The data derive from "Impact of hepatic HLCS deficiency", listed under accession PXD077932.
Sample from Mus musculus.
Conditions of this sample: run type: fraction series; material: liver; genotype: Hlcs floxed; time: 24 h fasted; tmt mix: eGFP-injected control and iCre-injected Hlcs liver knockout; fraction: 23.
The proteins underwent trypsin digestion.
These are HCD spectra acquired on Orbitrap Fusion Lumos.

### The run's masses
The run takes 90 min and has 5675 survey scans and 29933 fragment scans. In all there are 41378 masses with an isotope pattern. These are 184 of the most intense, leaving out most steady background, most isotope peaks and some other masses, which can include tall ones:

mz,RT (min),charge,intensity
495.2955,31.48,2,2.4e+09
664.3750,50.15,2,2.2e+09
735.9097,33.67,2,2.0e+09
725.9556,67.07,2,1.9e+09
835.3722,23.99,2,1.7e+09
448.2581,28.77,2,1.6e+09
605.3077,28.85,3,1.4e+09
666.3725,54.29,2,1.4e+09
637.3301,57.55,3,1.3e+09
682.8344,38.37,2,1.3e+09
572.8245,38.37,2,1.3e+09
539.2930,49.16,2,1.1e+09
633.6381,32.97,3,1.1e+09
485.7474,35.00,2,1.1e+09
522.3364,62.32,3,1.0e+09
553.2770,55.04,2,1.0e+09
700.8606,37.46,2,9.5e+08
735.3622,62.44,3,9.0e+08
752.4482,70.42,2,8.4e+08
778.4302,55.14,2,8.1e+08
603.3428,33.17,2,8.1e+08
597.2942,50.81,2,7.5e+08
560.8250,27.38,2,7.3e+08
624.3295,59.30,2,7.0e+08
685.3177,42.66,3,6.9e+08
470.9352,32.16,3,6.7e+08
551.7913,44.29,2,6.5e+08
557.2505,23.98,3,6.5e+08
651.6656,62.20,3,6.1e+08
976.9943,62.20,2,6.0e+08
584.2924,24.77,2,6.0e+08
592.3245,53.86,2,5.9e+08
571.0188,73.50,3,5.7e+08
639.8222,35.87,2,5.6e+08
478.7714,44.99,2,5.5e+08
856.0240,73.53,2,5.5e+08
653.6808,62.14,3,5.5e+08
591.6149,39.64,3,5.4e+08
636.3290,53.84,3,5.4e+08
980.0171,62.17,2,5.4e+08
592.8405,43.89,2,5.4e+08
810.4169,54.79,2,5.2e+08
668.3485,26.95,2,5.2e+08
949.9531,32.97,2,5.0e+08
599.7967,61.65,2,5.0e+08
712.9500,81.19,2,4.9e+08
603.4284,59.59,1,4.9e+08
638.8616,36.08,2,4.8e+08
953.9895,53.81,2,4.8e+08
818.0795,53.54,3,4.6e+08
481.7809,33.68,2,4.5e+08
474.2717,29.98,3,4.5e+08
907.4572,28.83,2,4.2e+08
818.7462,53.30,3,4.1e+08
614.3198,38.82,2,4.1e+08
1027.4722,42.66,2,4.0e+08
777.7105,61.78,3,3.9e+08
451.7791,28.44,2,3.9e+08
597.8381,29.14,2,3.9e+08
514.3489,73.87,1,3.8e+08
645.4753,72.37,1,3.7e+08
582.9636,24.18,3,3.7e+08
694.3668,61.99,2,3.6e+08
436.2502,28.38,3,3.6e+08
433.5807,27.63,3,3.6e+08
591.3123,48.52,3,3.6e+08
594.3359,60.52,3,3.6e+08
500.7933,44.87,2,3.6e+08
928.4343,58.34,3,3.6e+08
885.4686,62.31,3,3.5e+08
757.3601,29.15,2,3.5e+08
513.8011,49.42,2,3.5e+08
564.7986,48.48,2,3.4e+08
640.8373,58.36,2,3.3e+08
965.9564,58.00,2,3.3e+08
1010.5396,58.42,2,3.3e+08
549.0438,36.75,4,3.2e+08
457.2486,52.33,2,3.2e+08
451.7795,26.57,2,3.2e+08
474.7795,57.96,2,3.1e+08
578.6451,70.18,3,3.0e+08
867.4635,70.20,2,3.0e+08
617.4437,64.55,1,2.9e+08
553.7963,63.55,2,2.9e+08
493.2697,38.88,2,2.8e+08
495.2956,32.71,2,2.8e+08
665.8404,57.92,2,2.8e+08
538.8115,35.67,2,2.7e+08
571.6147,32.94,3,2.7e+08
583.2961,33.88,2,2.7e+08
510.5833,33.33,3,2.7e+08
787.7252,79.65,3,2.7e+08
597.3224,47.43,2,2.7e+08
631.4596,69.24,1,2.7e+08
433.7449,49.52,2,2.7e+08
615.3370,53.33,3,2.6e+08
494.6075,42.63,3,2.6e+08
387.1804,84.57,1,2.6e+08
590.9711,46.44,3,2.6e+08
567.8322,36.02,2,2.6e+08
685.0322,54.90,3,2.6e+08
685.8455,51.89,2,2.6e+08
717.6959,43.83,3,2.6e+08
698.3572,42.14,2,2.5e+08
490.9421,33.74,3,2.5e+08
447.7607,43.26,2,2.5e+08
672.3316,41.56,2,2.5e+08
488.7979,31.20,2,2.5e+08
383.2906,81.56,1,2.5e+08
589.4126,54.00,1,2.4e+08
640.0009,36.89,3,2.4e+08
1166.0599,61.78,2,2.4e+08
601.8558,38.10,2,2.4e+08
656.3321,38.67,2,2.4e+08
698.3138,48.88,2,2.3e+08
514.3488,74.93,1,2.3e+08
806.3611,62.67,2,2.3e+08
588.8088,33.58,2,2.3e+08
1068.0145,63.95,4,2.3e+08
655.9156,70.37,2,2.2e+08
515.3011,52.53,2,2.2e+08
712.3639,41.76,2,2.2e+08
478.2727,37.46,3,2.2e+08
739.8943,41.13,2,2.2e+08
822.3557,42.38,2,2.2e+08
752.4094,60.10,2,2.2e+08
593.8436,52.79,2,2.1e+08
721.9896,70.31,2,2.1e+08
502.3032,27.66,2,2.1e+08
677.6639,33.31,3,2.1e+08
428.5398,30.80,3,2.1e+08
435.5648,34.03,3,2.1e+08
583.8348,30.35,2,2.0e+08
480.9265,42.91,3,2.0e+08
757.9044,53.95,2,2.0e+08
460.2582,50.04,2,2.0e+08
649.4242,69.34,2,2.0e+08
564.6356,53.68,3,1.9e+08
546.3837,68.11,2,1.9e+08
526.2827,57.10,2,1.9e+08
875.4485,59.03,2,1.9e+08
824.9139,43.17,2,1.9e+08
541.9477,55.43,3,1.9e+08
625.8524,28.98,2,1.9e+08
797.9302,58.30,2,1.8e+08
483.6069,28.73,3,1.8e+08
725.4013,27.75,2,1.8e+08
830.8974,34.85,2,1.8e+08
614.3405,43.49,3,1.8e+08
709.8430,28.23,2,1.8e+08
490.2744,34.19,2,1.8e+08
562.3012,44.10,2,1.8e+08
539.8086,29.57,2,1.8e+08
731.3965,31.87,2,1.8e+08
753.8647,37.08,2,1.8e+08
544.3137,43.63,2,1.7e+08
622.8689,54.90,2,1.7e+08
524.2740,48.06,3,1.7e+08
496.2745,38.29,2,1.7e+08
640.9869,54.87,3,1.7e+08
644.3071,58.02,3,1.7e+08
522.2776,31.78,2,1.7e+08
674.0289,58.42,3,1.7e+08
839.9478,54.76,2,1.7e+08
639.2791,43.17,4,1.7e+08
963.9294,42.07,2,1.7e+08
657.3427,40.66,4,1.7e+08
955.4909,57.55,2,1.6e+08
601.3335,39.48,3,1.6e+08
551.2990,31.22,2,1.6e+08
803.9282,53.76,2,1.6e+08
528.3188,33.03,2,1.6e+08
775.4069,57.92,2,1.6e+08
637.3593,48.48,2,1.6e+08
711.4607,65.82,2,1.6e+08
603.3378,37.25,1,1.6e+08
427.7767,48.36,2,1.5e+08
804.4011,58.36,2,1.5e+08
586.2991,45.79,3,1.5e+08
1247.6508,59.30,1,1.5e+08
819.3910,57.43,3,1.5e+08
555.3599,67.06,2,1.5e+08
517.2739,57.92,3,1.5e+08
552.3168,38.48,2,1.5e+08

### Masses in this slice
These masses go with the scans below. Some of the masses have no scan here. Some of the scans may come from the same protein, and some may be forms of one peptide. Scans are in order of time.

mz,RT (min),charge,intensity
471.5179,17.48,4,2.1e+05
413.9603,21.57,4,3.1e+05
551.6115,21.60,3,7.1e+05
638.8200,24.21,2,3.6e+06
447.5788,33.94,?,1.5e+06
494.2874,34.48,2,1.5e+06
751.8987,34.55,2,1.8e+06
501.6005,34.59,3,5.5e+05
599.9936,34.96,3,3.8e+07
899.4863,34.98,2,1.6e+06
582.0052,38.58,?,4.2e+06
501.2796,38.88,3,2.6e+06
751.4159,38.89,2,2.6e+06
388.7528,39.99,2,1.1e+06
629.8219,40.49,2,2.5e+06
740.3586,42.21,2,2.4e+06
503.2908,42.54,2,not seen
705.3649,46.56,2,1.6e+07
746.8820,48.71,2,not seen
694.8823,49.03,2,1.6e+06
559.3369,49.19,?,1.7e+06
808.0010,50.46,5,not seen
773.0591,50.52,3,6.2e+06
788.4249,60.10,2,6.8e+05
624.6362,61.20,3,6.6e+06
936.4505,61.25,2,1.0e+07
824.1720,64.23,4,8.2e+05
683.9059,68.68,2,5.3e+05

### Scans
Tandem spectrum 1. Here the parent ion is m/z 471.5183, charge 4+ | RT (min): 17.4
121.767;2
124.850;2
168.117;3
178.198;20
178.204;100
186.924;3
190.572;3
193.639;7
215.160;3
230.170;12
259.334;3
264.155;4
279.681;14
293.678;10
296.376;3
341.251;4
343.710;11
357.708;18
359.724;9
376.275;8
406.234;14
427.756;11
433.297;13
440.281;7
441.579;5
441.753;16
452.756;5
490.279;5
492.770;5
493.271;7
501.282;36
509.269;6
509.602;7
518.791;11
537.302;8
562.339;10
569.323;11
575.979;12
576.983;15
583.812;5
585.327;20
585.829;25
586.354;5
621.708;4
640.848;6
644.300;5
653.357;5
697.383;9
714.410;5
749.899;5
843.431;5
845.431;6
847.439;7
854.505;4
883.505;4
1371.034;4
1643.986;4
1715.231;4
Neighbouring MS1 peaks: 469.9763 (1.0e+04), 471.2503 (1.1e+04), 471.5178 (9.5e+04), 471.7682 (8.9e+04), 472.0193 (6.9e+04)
Suggested sequence: [+229.1629]-RAEQPAPGEREGK[+229.1629]
Estimated probability: 99%
Peak assignments: y7++ (501.282), y9++ isotope (585.829), y9++ (585.327), b4++ (357.708), b6++ (441.753), b5++ (406.234), y2+ (433.297), tag ion (230.170), b3-NH3+ (569.323), b8++ (518.791), b3++ (293.678), y3+ (562.339), b4-NH3+ (697.383), y4++ (359.724), y1+ (376.275), b1++ (193.639), b2-NH3+ (440.281), y10-NH3++ (640.848), b3+ (586.354), y6++ (452.756), b4+ (714.410), y7-NH3++ (492.770), b7++ (490.279)

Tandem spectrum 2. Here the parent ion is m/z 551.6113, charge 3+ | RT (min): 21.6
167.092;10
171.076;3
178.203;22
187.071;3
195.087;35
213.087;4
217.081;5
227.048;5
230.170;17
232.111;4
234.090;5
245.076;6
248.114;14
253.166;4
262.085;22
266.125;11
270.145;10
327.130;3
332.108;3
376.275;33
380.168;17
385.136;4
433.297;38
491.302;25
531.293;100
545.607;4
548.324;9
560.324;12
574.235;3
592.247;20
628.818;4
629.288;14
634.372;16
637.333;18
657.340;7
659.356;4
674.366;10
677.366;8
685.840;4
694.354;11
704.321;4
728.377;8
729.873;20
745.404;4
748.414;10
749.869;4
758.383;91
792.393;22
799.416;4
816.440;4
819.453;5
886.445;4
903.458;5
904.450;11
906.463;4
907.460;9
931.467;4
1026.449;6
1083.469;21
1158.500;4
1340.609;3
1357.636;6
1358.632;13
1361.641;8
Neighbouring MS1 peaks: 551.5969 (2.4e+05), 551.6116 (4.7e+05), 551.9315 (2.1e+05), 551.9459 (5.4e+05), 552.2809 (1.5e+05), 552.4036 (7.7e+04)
Suggested sequence: HGANPDLRDEDGK[+229.1629]
Estimated probability: 99%
Peak assignments: y7++ (531.293), y12++ (758.383), y2+ (433.297), b2+ (195.087), y1+ (376.275), y5+ (792.393), y11++ (729.873), b6+ (592.247), y9++ (637.333), tag ion (230.170), b4+ (380.168), b3-H2O+ (248.114), b3+ (266.125), y10++ (694.354), a2+ (167.092), y3+ (548.324), y4+ (677.366), int. DE (245.076), int. DE-CO (217.081), y9-NH3++ (628.818), parent-H2O+++ (545.607), y6-NH3+ (931.467), int. PD (213.087), y10-NH3++ (685.840), y4-H2O+ (659.356), y12-NH3++ (749.869), int. NPD (327.130), b6-H2O+ (574.235)

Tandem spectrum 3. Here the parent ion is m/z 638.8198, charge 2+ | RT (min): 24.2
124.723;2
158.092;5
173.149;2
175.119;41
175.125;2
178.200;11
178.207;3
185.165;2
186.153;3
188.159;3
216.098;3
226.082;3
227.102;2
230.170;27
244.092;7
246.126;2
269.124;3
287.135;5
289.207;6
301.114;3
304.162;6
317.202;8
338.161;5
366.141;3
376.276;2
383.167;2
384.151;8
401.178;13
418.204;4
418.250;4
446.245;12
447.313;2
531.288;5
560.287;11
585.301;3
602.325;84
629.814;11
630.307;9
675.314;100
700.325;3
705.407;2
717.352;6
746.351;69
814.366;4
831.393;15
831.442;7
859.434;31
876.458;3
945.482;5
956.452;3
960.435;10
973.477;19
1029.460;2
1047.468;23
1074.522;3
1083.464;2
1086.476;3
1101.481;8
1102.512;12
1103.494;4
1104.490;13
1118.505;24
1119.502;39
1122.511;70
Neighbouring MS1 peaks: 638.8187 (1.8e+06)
Suggested sequence: [+229.1629]-SENDALNER
Estimated probability: 99%
Peak assignments: b4+ (675.314), y5+ (602.325), b5+ (746.351), y1+ (175.119), b6+ (859.434), tag ion (230.170), b7+ (973.477), y7+ (831.393), y3-NH3+ (401.178), b8+ (1102.512), b2+ (446.245), b3+ (560.287), parent-H2O++ (629.814), y8+ (960.435), parent-NH3++ (630.307), b1+ (317.202), int. EN (244.092), a6+ (831.442), y6+ (717.352), y2+ (304.162), a1+ (289.207), y4+ (531.288), y1-NH3+ (158.092), a7+ (945.482), y2-NH3+ (287.135), a2+ (418.250), y7-NH3+ (814.366), y3+ (418.204), a8+ (1074.522), y6-NH3+ (700.325), int. EN-CO (216.098), y5-NH3+ (585.301), b7-NH3+ (956.452), int. EN-H2O (226.082), int. NDA (301.114)

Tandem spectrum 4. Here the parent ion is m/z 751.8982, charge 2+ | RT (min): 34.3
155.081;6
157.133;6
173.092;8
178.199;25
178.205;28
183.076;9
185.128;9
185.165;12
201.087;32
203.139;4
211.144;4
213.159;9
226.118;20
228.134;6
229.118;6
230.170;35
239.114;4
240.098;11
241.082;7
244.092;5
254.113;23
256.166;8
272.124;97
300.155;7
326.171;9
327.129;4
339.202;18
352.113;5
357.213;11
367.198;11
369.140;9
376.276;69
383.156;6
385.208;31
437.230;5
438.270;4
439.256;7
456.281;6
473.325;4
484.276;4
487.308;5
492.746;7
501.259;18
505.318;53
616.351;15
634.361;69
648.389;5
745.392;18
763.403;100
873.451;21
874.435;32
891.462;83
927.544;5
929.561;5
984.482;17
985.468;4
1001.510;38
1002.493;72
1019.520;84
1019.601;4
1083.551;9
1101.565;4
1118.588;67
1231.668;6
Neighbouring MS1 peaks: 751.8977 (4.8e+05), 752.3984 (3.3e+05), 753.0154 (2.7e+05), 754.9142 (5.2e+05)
Suggested sequence: EAALVQQEEEK[+229.1629]
Estimated probability: 99%
Peak assignments: y4+ (763.403), b3+ (272.124), y6+ (1019.520), y5+ (891.462), y6-NH3+ (1002.493), y3+ (634.361), y1+ (376.276), y7+ (1118.588), y2+ (505.318), y6-H2O+ (1001.510), tag ion (230.170), b2+ (201.087), y5-NH3+ (874.435), b4+ (385.208), b3-H2O+ (254.113), y5-H2O+ (873.451), y6-H2O++ (501.259), y4-H2O+ (745.392), y3-H2O+ (616.351), int. LV-CO (185.165), a4+ (357.213), b4-H2O+ (367.198), b2-H2O+ (183.076), int. AL (185.128), int. LV (213.159), int. AAL (256.166), a2+ (173.092), int. VQ (228.134), int. AL-CO (157.133), a5+ (456.281), y8+ (1231.668), y2-H2O+ (487.308), y5-H2O++ (437.230), b5+ (484.276), y7-NH3+ (1101.565)

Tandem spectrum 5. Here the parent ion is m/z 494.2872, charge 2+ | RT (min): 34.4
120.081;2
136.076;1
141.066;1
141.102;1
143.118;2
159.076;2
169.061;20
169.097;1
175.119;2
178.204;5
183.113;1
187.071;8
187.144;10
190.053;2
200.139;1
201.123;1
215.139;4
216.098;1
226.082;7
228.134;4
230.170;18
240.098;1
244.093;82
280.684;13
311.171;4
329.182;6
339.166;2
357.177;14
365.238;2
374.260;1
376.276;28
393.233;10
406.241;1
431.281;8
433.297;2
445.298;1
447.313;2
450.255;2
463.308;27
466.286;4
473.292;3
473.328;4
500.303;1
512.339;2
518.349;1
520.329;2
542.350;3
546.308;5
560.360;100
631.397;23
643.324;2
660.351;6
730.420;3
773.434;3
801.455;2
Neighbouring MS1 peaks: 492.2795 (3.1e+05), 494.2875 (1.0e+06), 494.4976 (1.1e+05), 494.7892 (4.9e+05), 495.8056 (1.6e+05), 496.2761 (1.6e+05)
Suggested sequence: [+42.0106]-SGGLAPSK[+229.1629]
Estimated probability: 99%
Peak assignments: y3+ (560.360), b3+ (244.093), y1+ (376.276), y2+ (463.308), y4+ (631.397), b2-H2O+ (169.061), tag ion (230.170), b4+ (357.177), b2+ (187.071), b3-H2O+ (226.082), a4+ (329.182), int. GGL (228.134), y3-H2O+ (542.350), a2+ (159.076), b4-H2O+ (339.166), y2-H2O+ (445.298), a3+ (216.098), int. AP-CO (141.102), int. AP (169.097)

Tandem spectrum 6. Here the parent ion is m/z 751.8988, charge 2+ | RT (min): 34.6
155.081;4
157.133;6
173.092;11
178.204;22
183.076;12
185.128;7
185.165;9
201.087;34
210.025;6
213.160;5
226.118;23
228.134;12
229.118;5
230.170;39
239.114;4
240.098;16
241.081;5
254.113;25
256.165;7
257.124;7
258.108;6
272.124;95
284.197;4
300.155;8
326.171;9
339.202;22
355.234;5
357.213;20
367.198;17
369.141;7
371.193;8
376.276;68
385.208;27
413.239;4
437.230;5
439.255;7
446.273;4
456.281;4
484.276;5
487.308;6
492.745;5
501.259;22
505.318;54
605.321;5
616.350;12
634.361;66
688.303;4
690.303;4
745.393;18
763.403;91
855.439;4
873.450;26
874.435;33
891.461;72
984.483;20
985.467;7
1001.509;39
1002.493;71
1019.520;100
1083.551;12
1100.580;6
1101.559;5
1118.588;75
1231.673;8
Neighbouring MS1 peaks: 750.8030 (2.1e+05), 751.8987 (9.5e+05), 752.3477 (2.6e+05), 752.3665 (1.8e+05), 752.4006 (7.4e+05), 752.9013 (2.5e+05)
Same precursor as scan 4 and at about the same time. The peaks in common include that scan's y1+, y2+, y3+, y4+, y5+, y6+, y7+ and y8+.
Suggested sequence: EAALVQQEEEK[+229.1629]
Estimated probability: 99%
Peak assignments: y6+ (1019.520), b3+ (272.124), y4+ (763.403), y7+ (1118.588), y5+ (891.461), y6-NH3+ (1002.493), y1+ (376.276), y3+ (634.361), y2+ (505.318), y6-H2O+ (1001.509), tag ion (230.170), b2+ (201.087), y5-NH3+ (874.435), b4+ (385.208), y5-H2O+ (873.450), b3-H2O+ (254.113), y6-H2O++ (501.259), a4+ (357.213), y4-H2O+ (745.393), b4-H2O+ (367.198), int. QE-H2O (240.098), y3-H2O+ (616.350), int. VQ (228.134), b2-H2O+ (183.076), a2+ (173.092), int. LV-CO (185.165), y8+ (1231.673), int. AL (185.128), int. AAL (256.165), int. QQ (257.124), y2-H2O+ (487.308), int. AL-CO (157.133), y7-H2O+ (1100.580), int. QE (258.108), int. LV (213.160), int. AALV (355.234), y7-NH3+ (1101.559), y5-H2O++ (437.230), b5+ (484.276), a5+ (456.281), int. ALV (284.197)

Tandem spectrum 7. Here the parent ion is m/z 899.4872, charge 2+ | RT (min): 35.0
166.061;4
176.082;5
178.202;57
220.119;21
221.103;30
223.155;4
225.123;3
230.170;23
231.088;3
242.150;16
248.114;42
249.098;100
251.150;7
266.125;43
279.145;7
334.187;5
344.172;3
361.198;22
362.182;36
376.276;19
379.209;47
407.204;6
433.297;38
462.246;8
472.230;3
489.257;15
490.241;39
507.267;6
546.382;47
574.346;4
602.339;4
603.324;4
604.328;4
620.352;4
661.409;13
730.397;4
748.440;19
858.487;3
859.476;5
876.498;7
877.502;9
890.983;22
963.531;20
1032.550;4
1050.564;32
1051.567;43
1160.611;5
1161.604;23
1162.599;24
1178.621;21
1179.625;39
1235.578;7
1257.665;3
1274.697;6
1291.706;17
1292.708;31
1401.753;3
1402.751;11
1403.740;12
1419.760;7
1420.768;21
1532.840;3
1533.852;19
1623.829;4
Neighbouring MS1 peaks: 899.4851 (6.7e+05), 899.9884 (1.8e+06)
Suggested sequence: QHLQIQSSQSDLGK[+229.1629]
Estimated probability: 99%
Peak assignments: b2-NH3+ (249.098), b3+ (379.209), y3+ (546.382), b2+ (266.125), b2-H2O+ (248.114), b4-NH3+ (490.241), y2+ (433.297), b3-NH3+ (362.182), y8+ (1050.564), y9-NH3+ isotope (1162.599), tag ion (230.170), y9-NH3+ (1161.604), b3-H2O+ (361.198), y9+ (1178.621), y7+ (963.531), y5+ (748.440), y1+ (376.276), y10+ (1291.706), int. LQ (242.150), b4-H2O+ (489.257), y4+ (661.409), y6+ (876.498), y11+ (1419.760), int. HL (251.150), b4+ (507.267), y9-H2O+ (1160.611), y6-NH3+ (859.476), b5-H2O+ (602.339), y8-H2O+ (1032.550), b6-H2O+ (730.397), int. HL-CO (223.155), b5-NH3+ (603.324), b5+ (620.352), y11-H2O+ (1401.753), y12+ (1532.840), y6-H2O+ (858.487)

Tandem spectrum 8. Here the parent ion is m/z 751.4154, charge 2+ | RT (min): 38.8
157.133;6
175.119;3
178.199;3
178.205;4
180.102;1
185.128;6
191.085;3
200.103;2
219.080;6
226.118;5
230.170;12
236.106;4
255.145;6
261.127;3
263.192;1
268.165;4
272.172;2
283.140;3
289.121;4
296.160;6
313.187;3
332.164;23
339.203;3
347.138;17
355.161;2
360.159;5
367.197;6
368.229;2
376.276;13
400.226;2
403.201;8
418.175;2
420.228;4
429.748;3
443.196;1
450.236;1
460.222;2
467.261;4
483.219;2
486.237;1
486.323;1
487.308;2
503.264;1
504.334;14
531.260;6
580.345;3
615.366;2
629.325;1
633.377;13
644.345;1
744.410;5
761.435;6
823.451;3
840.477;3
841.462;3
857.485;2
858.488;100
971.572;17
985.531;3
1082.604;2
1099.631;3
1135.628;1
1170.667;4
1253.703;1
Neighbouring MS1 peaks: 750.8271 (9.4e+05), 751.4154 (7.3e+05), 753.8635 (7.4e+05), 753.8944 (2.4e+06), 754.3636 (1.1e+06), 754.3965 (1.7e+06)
Suggested sequence: AIM[+15.9949]AQLPQEQK[+229.1629]
Estimated probability: 99%
Peak assignments: y5+ (858.488), b3+ (332.164), y6+ (971.572), int. M[+15.9949]AQ (347.138), y2+ (504.334), y1+ (376.276), y3+ (633.377), tag ion (230.170), b4+ (403.201), int. M[+15.9949]A (219.080), b5+ (531.260), y4+ (761.435), b2+ (185.128), a2+ (157.133), y4-NH3+ (744.410), int. PQ (226.118), b5-CH4SO+ (467.261), y8+ (1170.667), b3-CH4SO+ (268.165), b6-CH4SO+ (580.345), y7+ (1099.631), int. M[+15.9949]A-CO (191.085), y5-NH3+ (841.462), b4-CH4SO+ (339.203), y5-H2O+ (840.477), y5++ (429.748), int. IM[+15.9949] (261.127), int. AQL (313.187), int. AQ (200.103), y2-NH3+ (487.308), y3-H2O+ (615.366), int. IM[+15.9949]AQ (460.222), int. PQE (355.161), y7-NH3+ (1082.604), int. PQEQ (483.219), a5+ (503.264), y2-H2O+ (486.323), b6+ (644.345), y9-CH4SO+ (1253.703)

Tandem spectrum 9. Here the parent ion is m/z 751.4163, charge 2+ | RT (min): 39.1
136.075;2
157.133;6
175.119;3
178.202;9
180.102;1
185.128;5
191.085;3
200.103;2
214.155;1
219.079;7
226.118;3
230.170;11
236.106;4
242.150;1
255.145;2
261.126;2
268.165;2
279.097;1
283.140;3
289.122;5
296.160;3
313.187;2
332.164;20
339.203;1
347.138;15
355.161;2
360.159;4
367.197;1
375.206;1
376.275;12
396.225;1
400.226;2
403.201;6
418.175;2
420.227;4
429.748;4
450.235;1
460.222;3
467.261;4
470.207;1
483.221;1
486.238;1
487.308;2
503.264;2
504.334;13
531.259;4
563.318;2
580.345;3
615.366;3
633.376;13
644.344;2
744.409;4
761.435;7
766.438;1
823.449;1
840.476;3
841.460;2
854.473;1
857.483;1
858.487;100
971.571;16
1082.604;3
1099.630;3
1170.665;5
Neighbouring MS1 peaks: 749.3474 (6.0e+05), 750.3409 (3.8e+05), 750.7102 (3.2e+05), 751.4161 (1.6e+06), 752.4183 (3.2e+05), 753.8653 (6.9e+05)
Same precursor as scan 8 and at about the same time. Recurring here: scan 8's y2+, y3+, y4+, y5+, y5++, y6+, y7+ and y8+.
Suggested sequence: AIM[+15.9949]AQLPQEQK[+229.1629]
Estimated probability: 99%
Peak assignments: y5+ (858.487), b3+ (332.164), y6+ (971.571), int. M[+15.9949]AQ (347.138), y2+ (504.334), y3+ (633.376), y1+ (376.275), tag ion (230.170), int. M[+15.9949]A (219.079), y4+ (761.435), b4+ (403.201), a2+ (157.133), b2+ (185.128), y8+ (1170.665), b5+ (531.259), y4-NH3+ (744.409), b5-CH4SO+ (467.261), y5++ (429.748), int. IM[+15.9949]AQ (460.222), y7+ (1099.630), int. M[+15.9949]A-CO (191.085), int. PQ (226.118), y7-NH3+ (1082.604), y3-H2O+ (615.366), y5-H2O+ (840.476), b6-CH4SO+ (580.345), y5-NH3+ (841.460), b6+ (644.344), y2-NH3+ (487.308), a5+ (503.264), int. AQL (313.187), int. PQE (355.161), int. AQ (200.103), int. IM[+15.9949] (261.126), b3-CH4SO+ (268.165), int. QL (242.150), a4+ (375.206), int. QL-CO (214.155), int. PQEQ (483.221), b4-CH4SO+ (339.203)

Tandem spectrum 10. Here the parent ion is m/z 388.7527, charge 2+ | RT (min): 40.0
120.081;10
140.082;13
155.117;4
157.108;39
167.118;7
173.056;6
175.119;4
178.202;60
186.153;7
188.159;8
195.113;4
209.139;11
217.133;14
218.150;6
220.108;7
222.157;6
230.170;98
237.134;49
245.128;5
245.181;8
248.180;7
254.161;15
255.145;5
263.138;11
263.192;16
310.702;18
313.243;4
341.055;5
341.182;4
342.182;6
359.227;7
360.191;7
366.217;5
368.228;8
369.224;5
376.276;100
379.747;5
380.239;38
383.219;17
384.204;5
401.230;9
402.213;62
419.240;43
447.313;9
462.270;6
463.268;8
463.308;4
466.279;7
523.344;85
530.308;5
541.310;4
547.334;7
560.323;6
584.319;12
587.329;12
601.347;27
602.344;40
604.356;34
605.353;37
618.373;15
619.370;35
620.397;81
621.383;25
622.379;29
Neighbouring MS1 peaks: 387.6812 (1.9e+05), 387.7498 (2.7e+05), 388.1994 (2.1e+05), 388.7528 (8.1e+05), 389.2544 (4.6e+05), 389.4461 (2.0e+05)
Suggested sequence: unknown

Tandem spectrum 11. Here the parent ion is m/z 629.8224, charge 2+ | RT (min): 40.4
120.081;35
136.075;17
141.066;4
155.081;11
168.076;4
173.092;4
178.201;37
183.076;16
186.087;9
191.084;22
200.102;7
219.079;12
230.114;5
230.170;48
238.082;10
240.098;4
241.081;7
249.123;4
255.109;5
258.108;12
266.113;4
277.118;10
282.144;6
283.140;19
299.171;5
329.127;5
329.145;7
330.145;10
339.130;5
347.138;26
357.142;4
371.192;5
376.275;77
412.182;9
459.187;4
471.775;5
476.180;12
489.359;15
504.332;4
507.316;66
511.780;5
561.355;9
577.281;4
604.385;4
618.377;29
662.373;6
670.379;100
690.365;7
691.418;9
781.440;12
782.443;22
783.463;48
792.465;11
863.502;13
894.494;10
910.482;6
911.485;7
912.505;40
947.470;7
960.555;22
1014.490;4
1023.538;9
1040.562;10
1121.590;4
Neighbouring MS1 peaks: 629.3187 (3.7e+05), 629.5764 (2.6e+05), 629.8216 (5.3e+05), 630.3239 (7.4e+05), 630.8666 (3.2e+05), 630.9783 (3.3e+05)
Suggested sequence: M[+15.9949]AQELYMK[+229.1629]
Estimated probability: 99%
Peak assignments: y3+ (670.379), y1+ (376.275), y2+ (507.316), tag ion (230.170), y4+ (783.463), y5+ (912.505), b3+ (347.138), a2+ (191.084), b3-CH4SO+ (283.140), imm. Y (136.075), b2+ (219.079), int. QE (258.108), b4+ (476.180), b2-CH4SO+ (155.081), y6+ (1040.562), y5-H2O+ (894.494), b4-CH4SO+ (412.182), y6-NH3+ (1023.538), int. AQ (200.102), int. AQE (329.145), int. QEL (371.192), y6-H2O++ (511.780), int. QE-CO (230.114), b3-H2O+ (329.127), int. QE-H2O (240.098)

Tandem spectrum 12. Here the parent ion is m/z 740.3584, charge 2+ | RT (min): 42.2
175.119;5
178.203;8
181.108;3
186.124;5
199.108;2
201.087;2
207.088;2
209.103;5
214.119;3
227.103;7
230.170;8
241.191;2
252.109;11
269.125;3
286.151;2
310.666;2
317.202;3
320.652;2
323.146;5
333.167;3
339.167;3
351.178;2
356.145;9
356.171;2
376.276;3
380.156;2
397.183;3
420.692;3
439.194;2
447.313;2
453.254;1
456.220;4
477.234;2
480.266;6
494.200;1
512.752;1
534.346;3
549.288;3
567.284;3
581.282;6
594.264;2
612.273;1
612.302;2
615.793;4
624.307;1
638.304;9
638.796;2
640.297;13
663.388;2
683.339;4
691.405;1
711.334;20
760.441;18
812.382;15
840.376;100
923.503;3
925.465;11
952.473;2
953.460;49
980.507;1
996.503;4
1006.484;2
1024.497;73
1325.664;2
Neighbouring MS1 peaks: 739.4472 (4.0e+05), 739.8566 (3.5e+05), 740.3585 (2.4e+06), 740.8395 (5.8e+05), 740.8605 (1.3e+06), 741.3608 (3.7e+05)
Suggested sequence: [+229.1629]-SYC[+57.0215]AEIAHNVS
Estimated probability: 99%
Peak assignments: b5+ (840.376), b7+ (1024.497), b6+ (953.460), b4+ (711.334), a5+ (812.382), b3+ (640.297), int. HN (252.109), a6+ (925.465), b9++ (638.304), tag ion (230.170), b8++ (581.282), b2+ (480.266), int. NV-CO (186.124), int. AH (209.103), int. AHN (323.146), a7+ (996.503), a4+ (683.339), y4+ (456.220), b1+ (317.202), int. NV (214.119), int. AH-CO (181.108), y4-NH3+ (439.194), int. HNV (351.178), a3+ (612.302), b7-H2O+ (1006.484), int. AE (201.087)

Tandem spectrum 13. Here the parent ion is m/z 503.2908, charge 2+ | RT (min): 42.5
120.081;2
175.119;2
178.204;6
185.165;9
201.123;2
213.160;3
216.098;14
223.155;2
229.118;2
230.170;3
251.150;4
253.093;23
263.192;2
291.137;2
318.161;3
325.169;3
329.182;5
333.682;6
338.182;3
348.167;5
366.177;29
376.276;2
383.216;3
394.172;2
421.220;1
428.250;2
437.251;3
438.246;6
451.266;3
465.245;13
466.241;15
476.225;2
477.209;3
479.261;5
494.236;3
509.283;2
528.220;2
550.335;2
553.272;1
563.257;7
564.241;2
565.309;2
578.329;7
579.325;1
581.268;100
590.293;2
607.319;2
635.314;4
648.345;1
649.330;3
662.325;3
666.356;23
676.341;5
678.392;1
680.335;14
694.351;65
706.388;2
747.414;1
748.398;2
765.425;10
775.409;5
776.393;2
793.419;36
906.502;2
Suggested sequence: none found

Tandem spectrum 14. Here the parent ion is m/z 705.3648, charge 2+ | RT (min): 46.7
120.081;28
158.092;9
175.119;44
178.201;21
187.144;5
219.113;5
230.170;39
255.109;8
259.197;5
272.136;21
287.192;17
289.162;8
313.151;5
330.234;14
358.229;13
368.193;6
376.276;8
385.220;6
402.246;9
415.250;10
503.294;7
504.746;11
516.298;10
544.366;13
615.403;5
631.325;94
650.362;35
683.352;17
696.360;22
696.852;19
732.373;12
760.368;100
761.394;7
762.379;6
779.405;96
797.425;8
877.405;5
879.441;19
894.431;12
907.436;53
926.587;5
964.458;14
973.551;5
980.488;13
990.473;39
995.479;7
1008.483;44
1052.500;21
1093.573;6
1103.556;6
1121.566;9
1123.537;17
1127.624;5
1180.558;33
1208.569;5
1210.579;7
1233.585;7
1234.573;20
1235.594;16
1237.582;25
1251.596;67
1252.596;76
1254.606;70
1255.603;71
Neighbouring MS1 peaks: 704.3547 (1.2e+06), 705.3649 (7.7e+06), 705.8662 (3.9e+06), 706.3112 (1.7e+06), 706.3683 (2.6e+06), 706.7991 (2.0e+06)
Suggested sequence: [+229.1629]-GAGTDEFTLNR
Estimated probability: 99%
Peak assignments: b6+ (760.368), y6+ (779.405), b5+ (631.325), b7+ (907.436), b8+ (1008.483), y1+ (175.119), tag ion (230.170), b8-H2O+ (990.473), y5+ (650.362), imm. F (120.081), parent-H2O++ (696.360), y9+ (1052.500), y2-NH3+ (272.136), a7+ (879.441), parent-NH3++ (696.852), b1+ (287.192), y10+ (1123.537), a2+ (330.234), a8+ (980.488), b2+ (358.229), y7+ (894.431), a6+ (732.373), b4+ (516.298), b3+ (415.250), b9+ (1121.566), y1-NH3+ (158.092), y3+ (402.246), y2+ (289.162), y6-H2O+ (761.394), y4+ (503.294), y8+ (995.479), y6-NH3+ (762.379), y3-NH3+ (385.220), b9-H2O+ (1103.556), a9+ (1093.573), a1+ (259.197), y7-NH3+ (877.405)

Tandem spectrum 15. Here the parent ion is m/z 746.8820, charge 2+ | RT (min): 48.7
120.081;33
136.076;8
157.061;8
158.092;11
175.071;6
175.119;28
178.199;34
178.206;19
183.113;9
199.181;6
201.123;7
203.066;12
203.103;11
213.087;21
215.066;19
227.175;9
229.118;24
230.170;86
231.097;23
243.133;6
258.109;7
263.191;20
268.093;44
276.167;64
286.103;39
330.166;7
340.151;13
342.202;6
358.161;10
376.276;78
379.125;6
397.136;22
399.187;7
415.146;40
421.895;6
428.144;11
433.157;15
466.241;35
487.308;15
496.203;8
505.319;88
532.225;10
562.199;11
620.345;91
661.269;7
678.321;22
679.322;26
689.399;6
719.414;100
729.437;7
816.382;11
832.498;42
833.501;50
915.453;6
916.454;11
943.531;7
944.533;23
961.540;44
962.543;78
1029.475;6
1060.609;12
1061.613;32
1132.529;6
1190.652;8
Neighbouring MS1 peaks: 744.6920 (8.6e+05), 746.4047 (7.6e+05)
Suggested sequence: DSTEVEIVDEK[+229.1629]
Estimated probability: 99%
Peak assignments: y4+ (719.414), y3+ (620.345), y2+ (505.319), tag ion (230.170), y1+ (376.276), y6+ (961.540), y5+ (832.498), b4-H2O+ (415.146), b3-H2O+ (286.103), b4+ (433.157), y2-H2O+ (487.308), int. EVE-H2O (340.151), y7+ (1060.609), b2+ (203.066), b5+ (532.225), int. EVE (358.161), int. TEV (330.166), b6+ (661.269), y6-H2O+ (943.531), int. VEI (342.202), a2+ (175.071)

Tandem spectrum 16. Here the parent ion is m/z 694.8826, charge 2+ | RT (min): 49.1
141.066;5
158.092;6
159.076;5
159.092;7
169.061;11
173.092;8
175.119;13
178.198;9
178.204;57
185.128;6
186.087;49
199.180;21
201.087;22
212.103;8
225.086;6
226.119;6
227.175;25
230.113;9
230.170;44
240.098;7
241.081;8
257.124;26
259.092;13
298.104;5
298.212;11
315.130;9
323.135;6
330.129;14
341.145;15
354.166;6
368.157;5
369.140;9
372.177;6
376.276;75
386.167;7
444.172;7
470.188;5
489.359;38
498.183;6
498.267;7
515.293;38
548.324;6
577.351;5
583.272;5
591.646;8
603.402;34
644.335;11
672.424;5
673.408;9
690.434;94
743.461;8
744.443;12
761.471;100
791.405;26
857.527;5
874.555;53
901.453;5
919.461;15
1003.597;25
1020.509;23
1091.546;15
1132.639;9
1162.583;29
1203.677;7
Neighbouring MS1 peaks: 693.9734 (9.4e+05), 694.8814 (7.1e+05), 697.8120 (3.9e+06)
Suggested sequence: ANAEELASNLK[+229.1629]
Estimated probability: 99%
Peak assignments: y5+ (761.471), y4+ (690.434), y1+ (376.276), y6+ (874.555), b2+ (186.087), tag ion (230.170), y2+ (489.359), y3+ (603.402), b3+ (257.124), y7+ (1003.597), int. AE (201.087), int. AEE (330.129), int. EE (259.092), y5-NH3+ (744.443), b2-NH3+ (169.061), y8+ (1132.639), b4-NH3+ (369.140), y4-NH3+ (673.408), int. NAE (315.130), int. AE-CO (173.092), y5-H2O+ (743.461), int. EE-H2O (241.081), b3-NH3+ (240.098), int. NAEE (444.172), b4+ (386.167), y9+ (1203.677), a2+ (158.092), int. EEL (372.177), b5-NH3+ (498.183), int. LA (185.128), int. EEL-H2O (354.166), y6-NH3+ (857.527), y4-H2O+ (672.424), int. AS-H2O (141.066), int. AS (159.076), b4-H2O+ (368.157)

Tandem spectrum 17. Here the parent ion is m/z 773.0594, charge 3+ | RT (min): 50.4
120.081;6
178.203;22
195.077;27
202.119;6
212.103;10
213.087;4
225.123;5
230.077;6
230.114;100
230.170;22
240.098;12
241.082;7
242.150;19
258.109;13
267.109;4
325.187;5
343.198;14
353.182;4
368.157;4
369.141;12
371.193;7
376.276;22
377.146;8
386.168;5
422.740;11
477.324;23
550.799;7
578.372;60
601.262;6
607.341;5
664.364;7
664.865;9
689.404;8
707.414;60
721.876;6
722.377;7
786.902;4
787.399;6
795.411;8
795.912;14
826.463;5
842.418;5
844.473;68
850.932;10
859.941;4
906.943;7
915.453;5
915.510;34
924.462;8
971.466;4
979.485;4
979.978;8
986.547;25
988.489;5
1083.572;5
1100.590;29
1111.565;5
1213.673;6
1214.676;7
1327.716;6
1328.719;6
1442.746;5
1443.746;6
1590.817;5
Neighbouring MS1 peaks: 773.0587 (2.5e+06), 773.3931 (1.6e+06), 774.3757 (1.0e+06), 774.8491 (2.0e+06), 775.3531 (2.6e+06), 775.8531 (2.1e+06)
Suggested sequence: TQLQEQFDNLNAAHETTK[+229.1629]
Estimated probability: 99%
Peak assignments: b2+ (230.114), y5+ (844.473), y4+ (707.414), y3+ (578.372), y6+ (915.510), y8+ (1100.590), y7+ (986.547), y2+ (477.324), y1+ (376.276), tag ion (230.170), int. QL (242.150), y12++ isotope (795.912), b3+ (343.198), int. QE (258.109), int. QE-H2O (240.098), y5++ (422.740), b2-H2O+ (212.103), y13-NH3++ (850.932), y10++ isotope (664.865), y12++ (795.411), y4-H2O+ (689.404), int. FDN (377.146), y15-NH3++ isotope (979.978), y11++ isotope (722.377), y10++ (664.364), y8++ (550.799), y9+ isotope (1214.676), int. LQE (371.193), imm. F (120.081), y11+ isotope (1443.746), y10+ isotope (1328.719), y9+ (1213.673), y12-NH3++ isotope (787.399), y11++ (721.876), y10+ (1327.716), int. DN (230.077), a2+ (202.119), b3-H2O+ (325.187), y14-NH3++ (915.453), y5-H2O+ (826.463), int. QEQ (386.168), y11+ (1442.746), y8-NH3+ (1083.572), y9++ (607.341), int. HE (267.109), int. LQE-H2O (353.182), b2-NH3+ (213.087), int. HET (368.157), y12-NH3++ (786.902), y15-NH3++ (979.485)

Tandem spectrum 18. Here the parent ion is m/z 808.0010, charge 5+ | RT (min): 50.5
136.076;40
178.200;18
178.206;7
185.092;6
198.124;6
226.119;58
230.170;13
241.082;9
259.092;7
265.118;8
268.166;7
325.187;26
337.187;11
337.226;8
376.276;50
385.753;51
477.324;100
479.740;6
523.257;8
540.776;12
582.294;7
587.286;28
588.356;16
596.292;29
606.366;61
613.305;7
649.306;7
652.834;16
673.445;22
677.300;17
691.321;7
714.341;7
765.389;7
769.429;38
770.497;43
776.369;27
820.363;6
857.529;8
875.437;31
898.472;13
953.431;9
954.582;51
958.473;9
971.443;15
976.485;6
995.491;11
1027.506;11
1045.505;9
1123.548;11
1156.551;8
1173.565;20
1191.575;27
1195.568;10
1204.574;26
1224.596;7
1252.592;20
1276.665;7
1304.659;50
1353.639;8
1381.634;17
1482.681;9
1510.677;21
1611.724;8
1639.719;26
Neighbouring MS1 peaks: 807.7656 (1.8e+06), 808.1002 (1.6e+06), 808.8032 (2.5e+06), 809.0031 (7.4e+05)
Suggested sequence: SDVTHHVVTSQLPQVPSGAGSRPVGEQEEEEYETK[+229.1629]
Estimated probability: 90%
Peak assignments: y2+ (477.324), y3+ (606.366), int. PQ (226.119), y1+ (376.276), b12+ (1304.659), imm. Y (136.076), y4+ (769.429), b8+ (875.437), b11++ (596.292), b11-H2O++ (587.286), b7+ (776.369), b11+ (1191.575), y20++ (1204.574), int. PQV (325.187), b11-H2O+ (1173.565), b6+ (677.300), b12++ (652.834), y3-H2O+ (588.356), y5+ (898.472), tag ion (230.170), y6+ (1027.506), y20-H2O++ (1195.568), b10-H2O+ (1045.505), b9-H2O+ (958.473), int. EE-H2O (241.082), b10-H2O++ (523.257), y7+ (1156.551), b14++ (765.389), int. EE (259.092), a6+ (649.306), a12+ (1276.665), b9+ (976.485), int. PQ-CO (198.124), b9-H2O++ (479.740), int. PS (185.092)

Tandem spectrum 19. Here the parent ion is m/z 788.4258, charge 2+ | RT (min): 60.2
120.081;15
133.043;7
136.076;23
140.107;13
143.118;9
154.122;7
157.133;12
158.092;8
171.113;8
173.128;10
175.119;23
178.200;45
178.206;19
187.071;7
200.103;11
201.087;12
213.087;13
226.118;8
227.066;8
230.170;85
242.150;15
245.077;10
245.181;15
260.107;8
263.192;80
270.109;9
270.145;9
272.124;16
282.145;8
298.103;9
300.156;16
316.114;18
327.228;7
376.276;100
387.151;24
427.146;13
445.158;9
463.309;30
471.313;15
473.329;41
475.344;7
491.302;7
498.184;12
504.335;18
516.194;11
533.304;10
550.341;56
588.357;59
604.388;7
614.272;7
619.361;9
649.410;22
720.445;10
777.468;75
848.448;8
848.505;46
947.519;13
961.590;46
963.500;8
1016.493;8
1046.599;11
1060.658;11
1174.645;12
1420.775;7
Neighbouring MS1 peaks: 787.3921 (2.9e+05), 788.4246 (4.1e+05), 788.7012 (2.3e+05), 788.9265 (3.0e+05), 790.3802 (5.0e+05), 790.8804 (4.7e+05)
Suggested sequence: EDAEAVLAGAVSSK[+229.1629]
Estimated probability: 99%
Peak assignments: y1+ (376.276), tag ion (230.170), y6+ (777.468), y3+ (550.341), y7+ (848.505), y8+ (961.590), y2+ (463.309), int. DAEA (387.151), y4+ (649.410), b3+ (316.114), int. AEA (272.124), int. EAV (300.156), int. LAG (242.150), b4-H2O+ (427.146), b5-H2O+ (498.184), b5+ (516.194), y9+ (1060.658), int. AGA (200.103), y5+ (720.445), b2+ (245.077), b4+ (445.158), b3-H2O+ (298.103), b2-H2O+ (227.066), int. EAV-H2O (282.145)

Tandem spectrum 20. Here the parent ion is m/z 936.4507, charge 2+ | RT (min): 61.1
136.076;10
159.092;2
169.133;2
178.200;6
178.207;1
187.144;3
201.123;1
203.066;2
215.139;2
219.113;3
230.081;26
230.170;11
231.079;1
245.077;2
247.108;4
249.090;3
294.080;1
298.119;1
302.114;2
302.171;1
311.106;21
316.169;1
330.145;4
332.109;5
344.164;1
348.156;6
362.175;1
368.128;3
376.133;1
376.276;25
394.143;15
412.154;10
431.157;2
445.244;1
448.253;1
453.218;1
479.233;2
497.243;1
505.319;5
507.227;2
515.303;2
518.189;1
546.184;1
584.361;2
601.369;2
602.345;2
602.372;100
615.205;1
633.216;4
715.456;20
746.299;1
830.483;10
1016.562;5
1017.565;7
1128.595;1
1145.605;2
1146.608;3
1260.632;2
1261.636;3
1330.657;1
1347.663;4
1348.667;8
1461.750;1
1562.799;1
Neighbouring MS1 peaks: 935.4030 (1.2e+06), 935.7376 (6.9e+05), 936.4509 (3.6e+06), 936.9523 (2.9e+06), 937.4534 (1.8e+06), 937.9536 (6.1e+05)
Suggested sequence: YM[+15.9949]TISDEWDIPEK[+229.1629]
Estimated probability: 99%
Peak assignments: y3+ (602.372), y1+ (376.276), b2+ (311.106), y4+ (715.456), b3-H2O+ (394.143), tag ion (230.170), imm. Y (136.076), b3+ (412.154), y5+ (830.483), b3-CH4SO+ (348.156), y6+ (1016.562), y2+ (505.319), int. SDE (332.109), b2-CH4SO+ (247.108), y9+ (1347.663), int. TI-CO (187.144), int. M[+15.9949]T (249.090), int. TI (215.139), int. SD (203.066), y7+ (1145.605), int. WD (302.114), b4-H2O+ (507.227), int. DEW (431.157), imm. W (159.092), y3-H2O+ (584.361), int. DE (245.077), y8+ (1260.632), int. M[+15.9949]T-H2O (231.079), int. M[+15.9949]TI-H2O (344.164), int. DEWD (546.184), int. TIS (302.171), int. M[+15.9949]TI (362.175), int. SDEW (518.189), int. IS (201.123)

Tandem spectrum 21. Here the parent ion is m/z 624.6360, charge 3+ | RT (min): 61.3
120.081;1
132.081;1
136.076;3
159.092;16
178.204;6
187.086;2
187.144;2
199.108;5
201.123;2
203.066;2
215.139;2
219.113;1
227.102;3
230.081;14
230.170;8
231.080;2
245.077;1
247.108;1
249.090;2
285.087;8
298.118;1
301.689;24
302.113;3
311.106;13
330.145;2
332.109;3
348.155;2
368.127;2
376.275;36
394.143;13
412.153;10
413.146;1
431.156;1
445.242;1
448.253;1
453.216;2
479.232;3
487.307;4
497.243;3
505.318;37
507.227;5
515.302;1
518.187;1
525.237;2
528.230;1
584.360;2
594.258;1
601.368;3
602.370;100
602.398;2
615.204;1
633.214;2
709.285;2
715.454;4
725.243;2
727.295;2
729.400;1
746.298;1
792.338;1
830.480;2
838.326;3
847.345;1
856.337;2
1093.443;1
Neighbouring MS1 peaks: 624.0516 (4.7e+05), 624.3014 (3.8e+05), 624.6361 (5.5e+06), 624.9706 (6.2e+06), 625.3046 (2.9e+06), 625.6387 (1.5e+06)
The same neutral mass as scan 20, in a different charge state and at about the same time. Shared peaks include that scan's b2+, b3+, y1+, y2+, y3+, y4+ and y5+.
Suggested sequence: YM[+15.9949]TISDEWDIPEK[+229.1629]
Estimated probability: 99%
Peak assignments: y3+ (602.370), y2+ (505.318), y1+ (376.275), y3++ (301.689), imm. W (159.092), b3-H2O+ (394.143), b2+ (311.106), b3+ (412.153), tag ion (230.170), b4-H2O+ (507.227), int. PE-CO (199.108), y4+ (715.454), y2-H2O+ (487.307), imm. Y (136.076), int. WD (302.113), b7-H2O+ (838.326), int. SDE (332.109), a4+ (497.243), int. PE (227.102), b3-CH4SO+ (348.155), y5+ (830.480), b6+ (727.295), int. SD (203.066), int. TI-CO (187.144), b7+ (856.337), int. M[+15.9949]T (249.090), int. IS (201.123), y3-H2O+ (584.360), int. TI (215.139), int. M[+15.9949]T-H2O (231.080), b4+ (525.237), b6-H2O+ (709.285), int. SDEW (518.187), b9-CH4SO+ (1093.443), int. DE (245.077), b5-H2O+ (594.258), int. DEW-H2O (413.146), b2-CH4SO+ (247.108), int. DEW (431.156), b7-CH4SO+ (792.338)

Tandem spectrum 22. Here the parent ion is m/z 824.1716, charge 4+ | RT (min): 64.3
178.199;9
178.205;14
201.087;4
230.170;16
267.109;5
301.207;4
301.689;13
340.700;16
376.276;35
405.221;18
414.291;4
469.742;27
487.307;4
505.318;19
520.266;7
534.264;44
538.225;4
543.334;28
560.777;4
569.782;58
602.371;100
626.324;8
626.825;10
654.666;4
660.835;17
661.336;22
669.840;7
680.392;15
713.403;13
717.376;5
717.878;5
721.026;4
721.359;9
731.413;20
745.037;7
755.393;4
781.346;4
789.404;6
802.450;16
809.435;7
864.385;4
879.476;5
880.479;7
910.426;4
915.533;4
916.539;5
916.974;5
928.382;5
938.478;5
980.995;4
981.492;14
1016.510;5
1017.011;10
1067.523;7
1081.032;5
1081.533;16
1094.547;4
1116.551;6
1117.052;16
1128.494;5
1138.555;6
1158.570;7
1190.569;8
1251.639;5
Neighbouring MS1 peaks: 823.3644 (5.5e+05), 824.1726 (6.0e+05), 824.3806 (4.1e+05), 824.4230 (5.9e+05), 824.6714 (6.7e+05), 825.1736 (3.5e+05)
Suggested sequence: [+229.1629]-ALEHEEEALSLGSVHEAEAM[+15.9949]LAEPEK[+229.1629]
Estimated probability: 99%
Peak assignments: y3+ (602.371), b8++ (569.782), b7++ (534.264), y1+ (376.276), b3+ (543.334), b6++ (469.742), b10-H2O++ isotope (661.336), y4+ (731.413), y2+ (505.318), b5++ (405.221), b10-H2O++ (660.835), y5+ (802.450), tag ion (230.170), b4++ (340.700), b4+ (680.392), y3++ (301.689), y4-H2O+ (713.403), b17++ isotope (1017.011), b9++ isotope (626.825), b18+++ isotope (721.359), b9++ (626.324), b10++ (669.840), b7+ (1067.523), b5+ (809.435), b13-H2O++ (789.404), b8+ (1138.555), b19++ (1116.551), b18++ (1081.032), b17++ (1016.510), b11-H2O++ isotope (717.878), b11-H2O++ (717.376), b9+ (1251.639), int. EH (267.109), b6+ (938.478), b18+++ (721.026), b16++ (980.995), b2+ (414.291), b8-H2O++ (560.777), y2-H2O+ (487.307), y6+ (915.533), int. EA (201.087), b1+ (301.207)

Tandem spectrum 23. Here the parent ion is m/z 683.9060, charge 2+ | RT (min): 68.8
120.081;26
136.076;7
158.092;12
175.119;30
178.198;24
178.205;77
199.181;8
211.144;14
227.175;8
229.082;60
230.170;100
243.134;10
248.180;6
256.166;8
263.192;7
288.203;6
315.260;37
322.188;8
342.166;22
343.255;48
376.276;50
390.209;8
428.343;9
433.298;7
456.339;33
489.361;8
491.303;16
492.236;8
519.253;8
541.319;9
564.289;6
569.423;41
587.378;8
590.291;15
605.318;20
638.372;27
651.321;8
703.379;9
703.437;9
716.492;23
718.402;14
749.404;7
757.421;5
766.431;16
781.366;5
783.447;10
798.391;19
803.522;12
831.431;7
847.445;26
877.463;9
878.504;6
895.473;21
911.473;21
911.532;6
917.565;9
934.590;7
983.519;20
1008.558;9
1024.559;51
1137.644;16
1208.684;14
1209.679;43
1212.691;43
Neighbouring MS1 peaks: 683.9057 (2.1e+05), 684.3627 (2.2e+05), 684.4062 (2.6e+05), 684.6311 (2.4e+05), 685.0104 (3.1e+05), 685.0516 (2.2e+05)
Suggested sequence: [+229.1629]-IILFSNQFR
Estimated probability: 99%
Peak assignments: tag ion (230.170), y8+ (1024.559), b1+ (343.255), b3+ (569.423), a1+ (315.260), b2+ (456.339), y1+ (175.119), imm. F (120.081), b4+ (716.492), y7+ (911.473), y6+ (798.391), b5+ (803.522), y1-NH3+ (158.092), b6+ (917.565), a2+ (428.343), y5+ (651.321), y2+ (322.188), y4+ (564.289), y6-NH3+ (781.366)

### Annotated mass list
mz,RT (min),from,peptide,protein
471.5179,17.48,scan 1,[+229.1629]-RAEQPAPGEREGK[+229.1629],Larp1b
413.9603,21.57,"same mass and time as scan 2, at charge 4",HGANPDLRDEDGK[+229.1629],Hectd1
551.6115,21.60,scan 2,HGANPDLRDEDGK[+229.1629],Hectd1
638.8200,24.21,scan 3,[+229.1629]-SENDALNER,Mtus1
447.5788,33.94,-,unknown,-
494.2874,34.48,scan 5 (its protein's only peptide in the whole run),[+42.0106]-SGGLAPSK[+229.1629],Zcrb1 (rests on one peptide)
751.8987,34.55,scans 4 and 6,EAALVQQEEEK[+229.1629],Sart3
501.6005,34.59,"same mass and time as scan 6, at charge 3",EAALVQQEEEK[+229.1629],Sart3
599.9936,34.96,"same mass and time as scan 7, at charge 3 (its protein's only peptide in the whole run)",QHLQIQSSQSDLGK[+229.1629],Keg1 (rests on one peptide)
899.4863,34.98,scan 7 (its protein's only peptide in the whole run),QHLQIQSSQSDLGK[+229.1629],Keg1 (rests on one peptide)
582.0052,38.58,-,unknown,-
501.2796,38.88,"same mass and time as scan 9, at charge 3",AIM[+15.9949]AQLPQEQK[+229.1629],Ctnna1
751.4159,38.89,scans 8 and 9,AIM[+15.9949]AQLPQEQK[+229.1629],Ctnna1
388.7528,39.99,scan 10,unknown,-
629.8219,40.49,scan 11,M[+15.9949]AQELYMK[+229.1629],Eif3b
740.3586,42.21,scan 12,[+229.1629]-SYC[+57.0215]AEIAHNVS,Rpl32
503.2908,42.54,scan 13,unknown,-
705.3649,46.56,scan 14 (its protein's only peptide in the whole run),[+229.1629]-GAGTDEFTLNR,Anxa3 (rests on one peptide)
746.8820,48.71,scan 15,DSTEVEIVDEK[+229.1629],Larp1b
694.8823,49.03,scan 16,ANAEELASNLK[+229.1629],Ddx42
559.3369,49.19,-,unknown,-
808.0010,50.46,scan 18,SDVTHHVVTSQLPQVPSGAGSRPVGEQEEEEYETK[+229.1629],Hectd1
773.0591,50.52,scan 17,TQLQEQFDNLNAAHETTK[+229.1629],Mtus1
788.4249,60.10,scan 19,EDAEAVLAGAVSSK[+229.1629],Slc25a42
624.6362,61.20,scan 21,YM[+15.9949]TISDEWDIPEK[+229.1629],Eif3b
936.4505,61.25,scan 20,YM[+15.9949]TISDEWDIPEK[+229.1629],Eif3b
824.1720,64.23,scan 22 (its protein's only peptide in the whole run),[+229.1629]-ALEHEEEALSLGSVHEAEAM[+15.9949]LAEPEK[+229.1629],Pigs (rests on one peptide)
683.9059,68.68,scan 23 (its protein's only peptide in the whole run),[+229.1629]-IILFSNQFR,Cab39l (rests on one peptide)

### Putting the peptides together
- Scans 1 and 15: 2 peptides of La ribonucleoprotein 1B (Larp1b, F6U5V1). These scans cover residues 33-45 and 481-491 of its 541 residues.
- Scans 2 and 18: 2 peptides of E3 ubiquitin-protein ligase HECTD1 (Hectd1, Q69ZR2). These scans cover residues 450-462 and 1725-1759 of its 2618 residues.
- Scans 3 and 17: 2 peptides of Microtubule-associated tumor suppressor 1 homolog (Mtus1, Q5HZI1). These scans cover residues 971-988 and 1044-1052 of its 1210 residues.
- Scans 11, 20 and 21: 2 peptides of Eukaryotic translation initiation factor 3 subunit B (Eif3b, Q8JZQ9). These scans cover residues 261-273 and 752-759 of its 803 residues.